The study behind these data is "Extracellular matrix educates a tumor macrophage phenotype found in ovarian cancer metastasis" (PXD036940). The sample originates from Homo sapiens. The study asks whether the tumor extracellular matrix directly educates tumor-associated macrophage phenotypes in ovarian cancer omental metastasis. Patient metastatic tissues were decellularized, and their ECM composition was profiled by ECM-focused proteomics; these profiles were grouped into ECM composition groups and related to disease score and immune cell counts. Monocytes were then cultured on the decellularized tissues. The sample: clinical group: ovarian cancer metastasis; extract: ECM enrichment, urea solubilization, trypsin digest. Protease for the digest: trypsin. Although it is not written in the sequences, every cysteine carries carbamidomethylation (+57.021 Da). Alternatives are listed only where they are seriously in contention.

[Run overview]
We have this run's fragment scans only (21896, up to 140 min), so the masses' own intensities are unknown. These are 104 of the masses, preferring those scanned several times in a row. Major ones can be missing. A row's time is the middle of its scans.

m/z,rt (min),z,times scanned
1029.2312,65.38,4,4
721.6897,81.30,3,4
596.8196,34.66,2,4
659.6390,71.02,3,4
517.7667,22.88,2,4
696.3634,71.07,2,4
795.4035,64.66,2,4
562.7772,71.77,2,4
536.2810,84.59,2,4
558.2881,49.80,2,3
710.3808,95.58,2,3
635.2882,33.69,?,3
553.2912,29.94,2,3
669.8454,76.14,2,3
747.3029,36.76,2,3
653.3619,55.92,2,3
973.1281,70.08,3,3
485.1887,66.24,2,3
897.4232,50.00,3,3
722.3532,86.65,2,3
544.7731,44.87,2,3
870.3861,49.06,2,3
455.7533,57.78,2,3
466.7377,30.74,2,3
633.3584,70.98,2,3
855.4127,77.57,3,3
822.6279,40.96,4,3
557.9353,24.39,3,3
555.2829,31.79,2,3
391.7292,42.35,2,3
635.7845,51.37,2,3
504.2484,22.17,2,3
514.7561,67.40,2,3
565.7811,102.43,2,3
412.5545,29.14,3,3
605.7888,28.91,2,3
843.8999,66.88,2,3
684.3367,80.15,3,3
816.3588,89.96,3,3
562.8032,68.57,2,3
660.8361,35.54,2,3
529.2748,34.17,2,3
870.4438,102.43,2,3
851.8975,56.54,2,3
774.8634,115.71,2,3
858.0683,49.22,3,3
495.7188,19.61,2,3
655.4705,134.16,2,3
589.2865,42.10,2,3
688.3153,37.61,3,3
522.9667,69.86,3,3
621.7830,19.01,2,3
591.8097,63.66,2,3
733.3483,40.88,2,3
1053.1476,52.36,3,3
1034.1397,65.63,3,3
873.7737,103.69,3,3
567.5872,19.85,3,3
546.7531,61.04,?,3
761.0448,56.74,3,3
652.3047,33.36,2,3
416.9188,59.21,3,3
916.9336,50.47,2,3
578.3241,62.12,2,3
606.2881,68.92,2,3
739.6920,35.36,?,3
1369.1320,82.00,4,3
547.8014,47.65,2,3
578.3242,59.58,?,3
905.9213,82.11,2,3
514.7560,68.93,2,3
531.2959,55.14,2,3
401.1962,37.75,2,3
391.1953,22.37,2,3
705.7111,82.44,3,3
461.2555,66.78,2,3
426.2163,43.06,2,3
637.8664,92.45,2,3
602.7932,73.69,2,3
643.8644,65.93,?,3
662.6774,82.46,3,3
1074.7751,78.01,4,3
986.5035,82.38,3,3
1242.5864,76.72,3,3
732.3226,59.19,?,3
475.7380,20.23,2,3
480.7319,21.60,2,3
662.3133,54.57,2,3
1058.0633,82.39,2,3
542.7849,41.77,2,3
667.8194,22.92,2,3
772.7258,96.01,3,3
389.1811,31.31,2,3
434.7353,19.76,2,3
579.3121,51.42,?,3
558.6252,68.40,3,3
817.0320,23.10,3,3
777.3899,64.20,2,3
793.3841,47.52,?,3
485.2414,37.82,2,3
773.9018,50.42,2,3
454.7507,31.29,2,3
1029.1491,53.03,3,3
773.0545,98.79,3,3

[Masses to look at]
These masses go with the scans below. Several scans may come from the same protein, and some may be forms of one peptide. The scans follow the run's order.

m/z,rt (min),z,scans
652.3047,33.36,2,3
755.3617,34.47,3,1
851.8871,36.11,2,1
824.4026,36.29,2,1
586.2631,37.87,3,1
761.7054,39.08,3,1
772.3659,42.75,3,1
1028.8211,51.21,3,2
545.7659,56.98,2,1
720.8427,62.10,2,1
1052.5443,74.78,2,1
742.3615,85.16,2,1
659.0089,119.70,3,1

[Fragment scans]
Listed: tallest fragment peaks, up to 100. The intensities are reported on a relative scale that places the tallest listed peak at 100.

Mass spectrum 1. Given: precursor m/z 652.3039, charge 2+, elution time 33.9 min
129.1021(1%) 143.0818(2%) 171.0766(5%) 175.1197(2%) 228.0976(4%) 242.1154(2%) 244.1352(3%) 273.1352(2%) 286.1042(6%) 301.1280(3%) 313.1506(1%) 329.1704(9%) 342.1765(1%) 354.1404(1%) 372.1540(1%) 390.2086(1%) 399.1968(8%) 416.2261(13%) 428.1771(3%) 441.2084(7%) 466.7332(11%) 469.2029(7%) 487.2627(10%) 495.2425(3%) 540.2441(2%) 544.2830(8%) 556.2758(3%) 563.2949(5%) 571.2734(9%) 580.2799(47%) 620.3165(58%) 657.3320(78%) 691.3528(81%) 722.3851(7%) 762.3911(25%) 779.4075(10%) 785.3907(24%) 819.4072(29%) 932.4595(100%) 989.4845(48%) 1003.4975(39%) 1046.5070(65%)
Peak identities: y1 (175.1197), y4 (416.2261), y5 (563.2949), y6 (620.3165), y7 (691.3528), y8 (762.3911), y9 (819.4072), y10 (932.4595), y10++ (466.7332), y11 (989.4845), y11++ (495.2425), y12 (1046.5070), y13++ (580.2799), b5 (372.1540), y4-NH3 (399.1968), b5-H2O (354.1404), internal AA (143.0818), internal P(+15.99)G (171.0766), internal P(+15.99)GG (228.0976), internal P(+15.99)GA (242.1154), internal P(+15.99)GAA (313.1506), internal P(+15.99)GGP(+15.99)GA (469.2029)
Best match: GSP(+15.99)GGP(+15.99)GAAGFP(+15.99)GAR (75%)
Protein: Collagen alpha-1(III) chain (COL3A1, P02461), if the peptide is right

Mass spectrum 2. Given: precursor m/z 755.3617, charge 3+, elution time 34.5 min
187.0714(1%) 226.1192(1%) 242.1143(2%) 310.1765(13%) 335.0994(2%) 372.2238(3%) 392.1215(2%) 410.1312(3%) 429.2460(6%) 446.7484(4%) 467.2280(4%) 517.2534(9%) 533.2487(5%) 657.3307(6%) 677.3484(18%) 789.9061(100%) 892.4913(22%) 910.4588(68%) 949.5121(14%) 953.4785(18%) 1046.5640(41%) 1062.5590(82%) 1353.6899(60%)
Peak identities: y4 (372.2238), y5 (429.2460), y10 (892.4913), y10++ (446.7484), y11 (949.5121), y12 (1046.5640), y15 (1353.6899), y15++ (677.3484), y18++ (789.9061), y21++ (910.4588), b2 (187.0714), internal GAP (226.1192), internal P(+15.99)GA (242.1143), internal P(+15.99)GAPGA (467.2280), internal PGAP(+15.99)GH (533.2487)
Best match: GENGSP(+15.99)GAPGAP(+15.99)GHPGPP(+15.99)GPVGPAGK (15%); else GENGSP(+15.99)GAPGAPGHP(+15.99)GPP(+15.99)GPVGPAGK (15%)
Protein: Collagen alpha-1(III) chain (COL3A1, P02461), if the peptide is right

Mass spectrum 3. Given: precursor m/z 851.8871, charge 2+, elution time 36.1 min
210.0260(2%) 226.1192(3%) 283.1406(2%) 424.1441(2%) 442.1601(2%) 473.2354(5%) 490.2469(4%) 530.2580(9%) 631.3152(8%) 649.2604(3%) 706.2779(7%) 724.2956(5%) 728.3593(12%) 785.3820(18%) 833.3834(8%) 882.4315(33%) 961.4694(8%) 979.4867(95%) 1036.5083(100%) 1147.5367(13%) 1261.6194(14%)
Peak identities: y5 (473.2354), y6 (530.2580), y8 (728.3593), y9 (785.3820), y10 (882.4315), y11 (979.4867), y11++ (490.2469), y12 (1036.5083), y14 (1261.6194), b5 (442.1601), b8 (724.2956), y11-H2O (961.4694), y13-NH3 (1147.5367), b5-H2O (424.1441), b7-H2O (649.2604), b8-H2O (706.2779), internal PQ (226.1192), internal GPQ (283.1406)
Best match: N(-17.03)GETGPQGPPGPTGPGGDK (70%)
Protein: Collagen alpha-1(III) chain (COL3A1, P02461), if the peptide is right

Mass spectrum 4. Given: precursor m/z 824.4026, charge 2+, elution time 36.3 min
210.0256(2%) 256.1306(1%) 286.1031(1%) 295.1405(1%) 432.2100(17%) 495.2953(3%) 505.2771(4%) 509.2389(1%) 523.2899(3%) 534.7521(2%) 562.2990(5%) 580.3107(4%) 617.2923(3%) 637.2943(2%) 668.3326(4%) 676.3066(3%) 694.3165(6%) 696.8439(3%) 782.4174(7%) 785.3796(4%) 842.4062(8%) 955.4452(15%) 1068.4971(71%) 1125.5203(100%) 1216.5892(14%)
Peak identities: y4 (432.2100), y6 (617.2923), y8 (785.3796), y9 (842.4062), y10 (955.4452), y11 (1068.4971), y11++ (534.7521), y12 (1125.5203), y14++ (668.3326), y15++ (696.8439), b3 (256.1306), b6 (523.2899), b7 (580.3107), b14 (1216.5892), b4-H2O (295.1405), b6-H2O (505.2771), b7-H2O (562.2990), a6 (495.2953), internal P(+15.99)GD (286.1031), internal P(+15.99)P(+15.99)GPAG (509.2389)
Best match: GPTGPIGP(+15.99)P(+15.99)GPAGQP(+15.99)GDK (75%)
Protein: Collagen alpha-1(III) chain (COL3A1, P02461), if the peptide is right

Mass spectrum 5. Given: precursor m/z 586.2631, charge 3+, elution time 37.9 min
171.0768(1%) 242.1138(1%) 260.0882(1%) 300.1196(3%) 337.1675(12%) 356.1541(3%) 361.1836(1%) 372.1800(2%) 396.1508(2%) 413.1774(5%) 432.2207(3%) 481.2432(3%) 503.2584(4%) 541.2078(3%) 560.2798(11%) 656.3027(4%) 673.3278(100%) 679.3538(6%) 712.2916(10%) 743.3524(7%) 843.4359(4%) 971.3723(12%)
Peak identities: y3 (361.1836), y4 (432.2207), y5 (503.2584), y6 (560.2798), y7 (673.3278), y7++ (337.1675), y9 (843.4359), b3 (260.0882), b11 (971.3723), y7-NH3 (656.3027), internal P(+15.99)G (171.0768), internal P(+15.99)GA (242.1138), internal P(+15.99)GE (300.1196), internal P(+15.99)GAN (356.1541), internal P(+15.99)GANG (413.1774)
Best match: DGSP(+15.99)GEP(+15.99)GANGLP(+15.99)GAAGER (30%)
Protein: Collagen alpha-1(III) chain (COL3A1, P02461), if the peptide is right

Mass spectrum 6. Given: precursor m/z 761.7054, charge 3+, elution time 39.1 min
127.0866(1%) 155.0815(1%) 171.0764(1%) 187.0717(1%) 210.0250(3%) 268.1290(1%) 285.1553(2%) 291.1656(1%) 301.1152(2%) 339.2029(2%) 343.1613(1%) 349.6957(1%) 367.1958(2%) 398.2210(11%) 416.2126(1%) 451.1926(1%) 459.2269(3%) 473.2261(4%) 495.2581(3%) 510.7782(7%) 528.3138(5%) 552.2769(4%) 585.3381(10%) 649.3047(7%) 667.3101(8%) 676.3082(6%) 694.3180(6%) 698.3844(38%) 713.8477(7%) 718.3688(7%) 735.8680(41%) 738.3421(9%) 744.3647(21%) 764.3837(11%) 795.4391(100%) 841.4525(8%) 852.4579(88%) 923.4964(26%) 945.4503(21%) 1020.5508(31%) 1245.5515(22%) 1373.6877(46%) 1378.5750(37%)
Peak identities: y5 (528.3138), y6 (585.3381), y7 (698.3844), y7++ (349.6957), y8 (795.4391), y8++ (398.2210), y9 (852.4579), y10 (923.4964), y11 (1020.5508), y11++ (510.7782), b2 (187.0717), b4 (301.1152), b8 (667.3101), b9 (738.3421), y16-H2O (1373.6877), y17-H2O++ (735.8680), y18-H2O++ (764.3837), b16-H2O (1245.5515), internal GP-CO (127.0866), internal GP (155.0815), internal P(+15.99)G (171.0764), internal GPP(+15.99) (268.1290), internal QGV (285.1553), internal PP(+15.99)GV (367.1958), internal PP(+15.99)GVAG (495.2581), internal P(+15.99)GPQGV (552.2769)
Best match: GEGGPP(+15.99)GVAGPP(+15.99)GGSGPAGPP(+15.99)GPQGVK (35%)
Protein: Collagen alpha-1(III) chain (COL3A1, P02461), if the peptide is right

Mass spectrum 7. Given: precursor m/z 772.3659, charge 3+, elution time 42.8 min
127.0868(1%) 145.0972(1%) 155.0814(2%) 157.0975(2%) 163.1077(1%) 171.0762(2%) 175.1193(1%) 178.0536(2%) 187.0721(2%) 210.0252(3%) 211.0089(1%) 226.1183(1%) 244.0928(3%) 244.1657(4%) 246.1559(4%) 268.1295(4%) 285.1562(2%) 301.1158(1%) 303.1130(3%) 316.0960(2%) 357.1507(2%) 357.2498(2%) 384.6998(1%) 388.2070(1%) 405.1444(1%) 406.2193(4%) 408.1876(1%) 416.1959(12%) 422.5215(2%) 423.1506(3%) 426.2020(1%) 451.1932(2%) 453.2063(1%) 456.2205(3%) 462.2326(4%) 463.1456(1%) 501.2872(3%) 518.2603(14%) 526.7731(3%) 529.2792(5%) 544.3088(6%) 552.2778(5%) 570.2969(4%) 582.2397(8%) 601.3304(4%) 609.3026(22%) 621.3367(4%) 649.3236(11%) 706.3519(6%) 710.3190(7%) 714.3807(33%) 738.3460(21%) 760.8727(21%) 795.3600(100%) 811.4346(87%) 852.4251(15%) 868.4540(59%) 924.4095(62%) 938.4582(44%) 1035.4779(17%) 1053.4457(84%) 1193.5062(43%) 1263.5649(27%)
Peak identities: y5 (544.3088), y6 (601.3304), y7 (714.3807), y8 (811.4346), y8++ (406.2193), y9 (868.4540), y11++ (526.7731), y17++ (760.8727), b2 (187.0721), b3 (244.0928), b4 (301.1158), b9 (738.3460), b10 (795.3600), b16 (1263.5649), y11-NH3++ (518.2603), internal GP-CO (127.0868), internal GP (155.0814), internal GV (157.0975), internal P(+15.99)G (171.0762), internal AGP (226.1183), internal GPP(+15.99) (268.1295), internal QGV (285.1562)
Best match: GEGGPP(+15.99)GVAGPP(+15.99)GGSGP(+15.99)AGPP(+15.99)GP(+15.99)QGVK (35%)
Protein: Collagen alpha-1(III) chain (COL3A1, P02461), if the peptide is right

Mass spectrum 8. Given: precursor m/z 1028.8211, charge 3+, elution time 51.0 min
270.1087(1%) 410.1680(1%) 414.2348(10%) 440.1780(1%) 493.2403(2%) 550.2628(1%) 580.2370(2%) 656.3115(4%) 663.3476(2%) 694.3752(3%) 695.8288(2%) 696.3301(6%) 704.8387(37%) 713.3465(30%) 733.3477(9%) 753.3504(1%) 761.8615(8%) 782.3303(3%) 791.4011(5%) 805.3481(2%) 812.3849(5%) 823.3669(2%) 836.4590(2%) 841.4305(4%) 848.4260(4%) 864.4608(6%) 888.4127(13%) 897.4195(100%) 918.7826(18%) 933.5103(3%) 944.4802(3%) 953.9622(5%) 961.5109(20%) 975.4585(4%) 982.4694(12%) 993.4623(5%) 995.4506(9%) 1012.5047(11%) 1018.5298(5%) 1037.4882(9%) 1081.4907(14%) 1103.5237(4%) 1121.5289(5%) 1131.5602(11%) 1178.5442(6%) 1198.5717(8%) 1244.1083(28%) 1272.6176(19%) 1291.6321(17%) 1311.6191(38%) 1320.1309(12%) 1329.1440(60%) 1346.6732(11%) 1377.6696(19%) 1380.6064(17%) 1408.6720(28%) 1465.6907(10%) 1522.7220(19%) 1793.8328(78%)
Peak identities: y4 (414.2348), y7 (713.3465), y10 (1012.5047), y12 (1198.5717), y13 (1311.6191), y13++ (656.3115), y14 (1408.6720), y14++ (704.8387), y15 (1465.6907), y15++ (733.3477), y16 (1522.7220), y16++ (761.8615), y17++ (812.3849), y19 (1793.8328), y19++ (897.4195), y20++ (953.9622), y21++ (982.4694), y24++ (1131.5602), y26++ (1244.1083), y27++ (1272.6176), y28++ (1329.1440), y29++ (1377.6696), b11 (993.4623), b12 (1121.5289), b13 (1178.5442), b14 (1291.6321), y14-H2O++ (695.8288), y16-NH3++ (753.3504), y19-H2O++ (888.4127), y22-H2O++ (1037.4882), y28-H2O++ (1320.1309), b5-H2O (410.1680), b7-H2O (580.2370), b9-H2O (805.3481), b11-H2O (975.4585), internal PP(+15.99)GPQ (493.2403), internal PP(+15.99)GPQG (550.2628)
Best match: GDTGPP(+15.99)GPQGLQGLP(+15.99)GTGGPP(+15.99)GENGKP(+15.99)GEP(+15.99)GPK (70%)
Protein: Collagen alpha-1(III) chain (COL3A1, P02461), if the peptide is right

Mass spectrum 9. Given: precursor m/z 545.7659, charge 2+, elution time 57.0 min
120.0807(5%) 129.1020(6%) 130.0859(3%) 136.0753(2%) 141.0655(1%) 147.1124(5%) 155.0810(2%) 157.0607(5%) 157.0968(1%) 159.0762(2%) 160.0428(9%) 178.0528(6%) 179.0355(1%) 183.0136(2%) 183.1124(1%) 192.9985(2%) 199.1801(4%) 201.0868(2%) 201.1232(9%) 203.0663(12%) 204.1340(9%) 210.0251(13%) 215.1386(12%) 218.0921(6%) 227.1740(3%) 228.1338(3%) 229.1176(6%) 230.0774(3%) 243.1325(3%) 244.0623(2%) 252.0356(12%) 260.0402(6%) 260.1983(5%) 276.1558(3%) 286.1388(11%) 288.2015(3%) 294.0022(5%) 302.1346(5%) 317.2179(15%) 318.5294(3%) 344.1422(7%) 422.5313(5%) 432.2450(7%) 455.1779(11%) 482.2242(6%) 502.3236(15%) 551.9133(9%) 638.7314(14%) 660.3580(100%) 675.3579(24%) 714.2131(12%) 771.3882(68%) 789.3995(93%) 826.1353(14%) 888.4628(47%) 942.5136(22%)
Peak identities: y1 (147.1124), y2 (204.1340), y3 (317.2179), y4 (432.2450), y6 (660.3580), y7 (789.3995), y8 (888.4628), b2 (203.0663), b3 (302.1346), y1-H2O (129.1020), y1-NH3 (130.0859), y7-H2O (771.3882), internal VE-CO (201.1232), internal EL-CO (215.1386), internal VE (229.1176), internal EL (243.1325), internal DLG (286.1388), internal DVE (344.1422)
Best match: SDVELDDLGK (99%)
Protein: Protein disulfide-isomerase A6 (PDIA6, Q15084)

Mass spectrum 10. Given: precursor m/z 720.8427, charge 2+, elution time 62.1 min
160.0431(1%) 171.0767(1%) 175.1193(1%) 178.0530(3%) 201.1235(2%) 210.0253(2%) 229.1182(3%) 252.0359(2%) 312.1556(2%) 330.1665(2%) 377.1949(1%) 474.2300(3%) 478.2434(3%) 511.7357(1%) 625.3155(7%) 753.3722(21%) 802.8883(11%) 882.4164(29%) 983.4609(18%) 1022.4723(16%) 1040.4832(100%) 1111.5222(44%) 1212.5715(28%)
Peak identities: y1 (175.1193), y3 (377.1949), y4 (478.2434), y5 (625.3155), y6 (753.3722), y7 (882.4164), y8 (983.4609), y9 (1040.4832), y10 (1111.5222), y11 (1212.5715), b2 (229.1182), b3 (330.1665), y9-H2O (1022.4723), y9-H2O++ (511.7357), b3-H2O (312.1556), a2 (201.1235)
Best match: LDTAGTEQFTAMR (99%)
Protein: Ras-related protein Rap-1A (RAP1A, P62834) (or a close relative)

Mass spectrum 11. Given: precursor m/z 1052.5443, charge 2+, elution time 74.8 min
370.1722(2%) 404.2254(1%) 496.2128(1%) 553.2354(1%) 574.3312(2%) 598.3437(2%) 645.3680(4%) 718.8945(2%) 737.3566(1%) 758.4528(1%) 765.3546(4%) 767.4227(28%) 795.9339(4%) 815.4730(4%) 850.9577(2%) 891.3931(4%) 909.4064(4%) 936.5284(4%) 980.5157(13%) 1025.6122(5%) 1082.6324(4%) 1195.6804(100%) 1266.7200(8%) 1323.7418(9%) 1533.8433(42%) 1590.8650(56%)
Peak identities: y4 (404.2254), y6 (574.3312), y7 (645.3680), y8 (758.4528), y9 (815.4730), y11 (1025.6122), y12 (1082.6324), y13 (1195.6804), y13++ (598.3437), y14 (1266.7200), y15 (1323.7418), y16++ (718.8945), y17 (1533.8433), y17++ (767.4227), y18 (1590.8650), y18++ (795.9339), y22++ (980.5157), b11 (909.4064), y19-H2O++ (850.9577), b6-H2O (496.2128), b7-H2O (553.2354), b11-H2O (891.3931), internal P(+15.99)GAQ (370.1722)
Best match: GSP(+15.99)GAQGPP(+15.99)GAP(+15.99)GPLGIAGITGAR (75%)
Protein: Collagen alpha-1(III) chain (COL3A1, P02461), if the peptide is right

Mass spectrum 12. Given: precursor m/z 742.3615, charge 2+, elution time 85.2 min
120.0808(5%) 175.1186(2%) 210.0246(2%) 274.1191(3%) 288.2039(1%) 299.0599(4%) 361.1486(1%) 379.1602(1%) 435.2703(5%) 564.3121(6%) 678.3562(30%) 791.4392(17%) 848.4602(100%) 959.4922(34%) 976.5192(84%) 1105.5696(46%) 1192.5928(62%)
Peak identities: y1 (175.1186), y2 (288.2039), y3 (435.2703), y4 (564.3121), y5 (678.3562), y6 (791.4392), y7 (848.4602), y8 (976.5192), y9 (1105.5696), y10 (1192.5928), b4 (379.1602), y8-NH3 (959.4922), b3-H2O (274.1191), b4-H2O (361.1486), immonium F (120.0808)
Best match: GSFSEQGINEFLR (99%)
Protein: Protein disulfide-isomerase A6 (PDIA6, Q15084)

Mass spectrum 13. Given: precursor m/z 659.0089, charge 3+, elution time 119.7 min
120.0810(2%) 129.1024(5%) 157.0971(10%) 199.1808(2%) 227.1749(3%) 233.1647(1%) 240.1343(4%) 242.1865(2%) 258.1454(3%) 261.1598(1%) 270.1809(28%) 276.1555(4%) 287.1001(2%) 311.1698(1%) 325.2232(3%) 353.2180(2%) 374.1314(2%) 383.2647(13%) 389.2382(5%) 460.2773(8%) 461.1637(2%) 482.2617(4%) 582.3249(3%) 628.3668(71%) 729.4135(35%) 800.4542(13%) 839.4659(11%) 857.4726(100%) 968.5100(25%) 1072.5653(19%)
Peak identities: y2 (276.1555), y3 (389.2382), y4 (460.2773), y6 (628.3668), y7 (729.4135), y8 (800.4542), y9 (857.4726), y11 (1072.5653), b1 (157.0971), b2 (270.1809), b3 (383.2647), y2-H2O (258.1454), y9-H2O (839.4659), y10-NH3 (968.5100), a1 (129.1024), a2 (242.1865), internal LL-CO (199.1808), internal LL (227.1749), internal LF-CO (233.1647), internal PAA (240.1343), internal LF (261.1598), internal DGN (287.1001), internal PAAI (353.2180), internal SDGN (374.1314), internal PAAIE (482.2617), immonium F (120.0810)
Best match: (+43.01)-LLLFSDGNSQGATPAAIEK (85%)
Protein: Collagen alpha-1(VI) chain (COL6A1, P12109)

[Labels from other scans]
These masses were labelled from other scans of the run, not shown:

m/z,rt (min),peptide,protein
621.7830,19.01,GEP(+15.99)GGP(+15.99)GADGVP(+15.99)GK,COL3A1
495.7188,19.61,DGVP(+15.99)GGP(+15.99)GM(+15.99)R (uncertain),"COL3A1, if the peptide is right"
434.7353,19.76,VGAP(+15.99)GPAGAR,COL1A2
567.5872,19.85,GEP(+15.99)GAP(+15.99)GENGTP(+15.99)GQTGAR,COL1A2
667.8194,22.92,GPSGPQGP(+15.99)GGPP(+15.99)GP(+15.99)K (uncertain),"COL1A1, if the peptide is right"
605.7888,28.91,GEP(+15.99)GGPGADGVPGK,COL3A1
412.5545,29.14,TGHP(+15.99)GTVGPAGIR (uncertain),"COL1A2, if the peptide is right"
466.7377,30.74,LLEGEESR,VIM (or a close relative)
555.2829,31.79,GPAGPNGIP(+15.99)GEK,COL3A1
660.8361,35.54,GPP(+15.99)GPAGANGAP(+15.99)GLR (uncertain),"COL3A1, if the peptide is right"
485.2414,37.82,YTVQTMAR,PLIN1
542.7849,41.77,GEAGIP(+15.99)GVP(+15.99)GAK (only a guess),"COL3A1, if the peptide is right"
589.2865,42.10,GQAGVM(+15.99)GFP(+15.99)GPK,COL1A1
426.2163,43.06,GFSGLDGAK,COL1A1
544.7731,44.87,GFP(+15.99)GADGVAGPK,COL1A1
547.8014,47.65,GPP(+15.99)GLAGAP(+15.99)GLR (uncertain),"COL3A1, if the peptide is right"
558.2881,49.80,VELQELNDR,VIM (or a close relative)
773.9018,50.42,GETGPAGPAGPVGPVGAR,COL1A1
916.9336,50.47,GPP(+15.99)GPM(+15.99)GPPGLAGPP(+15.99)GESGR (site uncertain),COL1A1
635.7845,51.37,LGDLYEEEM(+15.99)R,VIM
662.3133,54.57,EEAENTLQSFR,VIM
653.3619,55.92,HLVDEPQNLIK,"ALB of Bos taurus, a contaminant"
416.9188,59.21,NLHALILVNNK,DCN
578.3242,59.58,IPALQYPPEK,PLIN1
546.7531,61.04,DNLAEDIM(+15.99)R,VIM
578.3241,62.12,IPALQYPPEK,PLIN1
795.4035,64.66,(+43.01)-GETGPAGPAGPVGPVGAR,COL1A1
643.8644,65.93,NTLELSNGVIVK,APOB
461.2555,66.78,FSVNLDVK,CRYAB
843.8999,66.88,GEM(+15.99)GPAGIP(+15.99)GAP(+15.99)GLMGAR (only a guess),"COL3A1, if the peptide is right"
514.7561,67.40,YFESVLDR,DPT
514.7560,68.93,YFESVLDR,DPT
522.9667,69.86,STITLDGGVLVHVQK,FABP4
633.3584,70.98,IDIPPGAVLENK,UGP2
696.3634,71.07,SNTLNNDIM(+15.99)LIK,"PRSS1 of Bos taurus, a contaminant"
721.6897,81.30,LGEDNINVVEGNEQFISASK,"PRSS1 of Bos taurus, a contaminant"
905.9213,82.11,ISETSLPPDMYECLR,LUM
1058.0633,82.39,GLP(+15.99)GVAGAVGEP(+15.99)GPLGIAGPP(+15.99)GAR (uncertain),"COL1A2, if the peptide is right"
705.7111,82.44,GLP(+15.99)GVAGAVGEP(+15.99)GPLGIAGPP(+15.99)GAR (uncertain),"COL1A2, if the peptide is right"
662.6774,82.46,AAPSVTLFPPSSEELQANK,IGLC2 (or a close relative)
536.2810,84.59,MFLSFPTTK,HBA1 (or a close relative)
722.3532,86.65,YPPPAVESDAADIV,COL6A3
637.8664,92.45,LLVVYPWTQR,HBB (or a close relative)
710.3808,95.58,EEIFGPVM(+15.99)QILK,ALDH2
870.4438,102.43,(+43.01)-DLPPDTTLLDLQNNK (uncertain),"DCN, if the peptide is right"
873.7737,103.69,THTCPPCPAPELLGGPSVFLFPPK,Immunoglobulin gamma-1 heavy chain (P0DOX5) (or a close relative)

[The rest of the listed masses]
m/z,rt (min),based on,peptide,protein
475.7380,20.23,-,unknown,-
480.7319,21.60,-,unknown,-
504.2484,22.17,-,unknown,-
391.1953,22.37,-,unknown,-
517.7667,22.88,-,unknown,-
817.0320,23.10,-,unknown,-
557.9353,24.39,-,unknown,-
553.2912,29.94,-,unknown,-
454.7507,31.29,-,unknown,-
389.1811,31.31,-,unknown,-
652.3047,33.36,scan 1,GSP(+15.99)GGP(+15.99)GAAGFP(+15.99)GAR (uncertain),"COL3A1, if the peptide is right"
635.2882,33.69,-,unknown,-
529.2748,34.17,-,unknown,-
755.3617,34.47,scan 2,GENGSP(+15.99)GAPGAP(+15.99)GHPGPP(+15.99)GPVGPAGK (only a guess),"COL3A1, if the peptide is right"
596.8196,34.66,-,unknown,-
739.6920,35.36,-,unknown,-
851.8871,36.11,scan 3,N(-17.03)GETGPQGPPGPTGPGGDK (uncertain),"COL3A1, if the peptide is right"
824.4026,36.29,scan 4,GPTGPIGP(+15.99)P(+15.99)GPAGQP(+15.99)GDK (uncertain),"COL3A1, if the peptide is right"
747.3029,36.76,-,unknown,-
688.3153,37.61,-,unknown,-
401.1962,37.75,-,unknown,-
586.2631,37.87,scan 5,DGSP(+15.99)GEP(+15.99)GANGLP(+15.99)GAAGER (only a guess),"COL3A1, if the peptide is right"
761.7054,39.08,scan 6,GEGGPP(+15.99)GVAGPP(+15.99)GGSGPAGPP(+15.99)GPQGVK (only a guess),"COL3A1, if the peptide is right"
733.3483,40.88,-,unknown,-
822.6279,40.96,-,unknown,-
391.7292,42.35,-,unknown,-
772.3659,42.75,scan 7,GEGGPP(+15.99)GVAGPP(+15.99)GGSGP(+15.99)AGPP(+15.99)GP(+15.99)QGVK (only a guess),"COL3A1, if the peptide is right"
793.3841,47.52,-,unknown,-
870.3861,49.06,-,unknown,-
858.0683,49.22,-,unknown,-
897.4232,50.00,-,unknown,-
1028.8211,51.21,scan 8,GDTGPP(+15.99)GPQGLQGLP(+15.99)GTGGPP(+15.99)GENGKP(+15.99)GEP(+15.99)GPK (uncertain),"COL3A1, if the peptide is right"
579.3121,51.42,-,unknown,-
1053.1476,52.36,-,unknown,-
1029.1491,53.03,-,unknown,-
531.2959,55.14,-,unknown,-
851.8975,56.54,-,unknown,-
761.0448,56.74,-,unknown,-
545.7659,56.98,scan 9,SDVELDDLGK,PDIA6
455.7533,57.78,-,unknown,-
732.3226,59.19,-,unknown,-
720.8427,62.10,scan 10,LDTAGTEQFTAMR,RAP1A (or a close relative)
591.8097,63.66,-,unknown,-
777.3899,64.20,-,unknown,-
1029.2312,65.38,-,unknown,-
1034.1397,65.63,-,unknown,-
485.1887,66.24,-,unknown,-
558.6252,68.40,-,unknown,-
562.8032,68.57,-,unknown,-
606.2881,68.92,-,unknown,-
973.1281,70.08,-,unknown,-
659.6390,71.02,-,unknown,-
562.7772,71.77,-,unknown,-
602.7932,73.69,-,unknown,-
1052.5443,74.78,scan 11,GSP(+15.99)GAQGPP(+15.99)GAP(+15.99)GPLGIAGITGAR (uncertain),"COL3A1, if the peptide is right"
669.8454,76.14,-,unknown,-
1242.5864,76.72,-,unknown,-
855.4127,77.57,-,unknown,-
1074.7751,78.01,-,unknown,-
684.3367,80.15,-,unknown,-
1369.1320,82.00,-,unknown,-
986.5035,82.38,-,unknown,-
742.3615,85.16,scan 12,GSFSEQGINEFLR,PDIA6
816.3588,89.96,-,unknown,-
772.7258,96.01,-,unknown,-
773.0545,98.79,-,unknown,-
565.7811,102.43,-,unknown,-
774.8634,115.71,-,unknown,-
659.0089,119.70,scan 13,(+43.01)-LLLFSDGNSQGATPAAIEK,COL6A1
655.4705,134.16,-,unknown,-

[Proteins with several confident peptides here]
- Scans 9 and 12: 2 peptides of Protein disulfide-isomerase A6 (PDIA6, Q15084). These scans cover residues 374-386 and 428-437 of its 440 residues.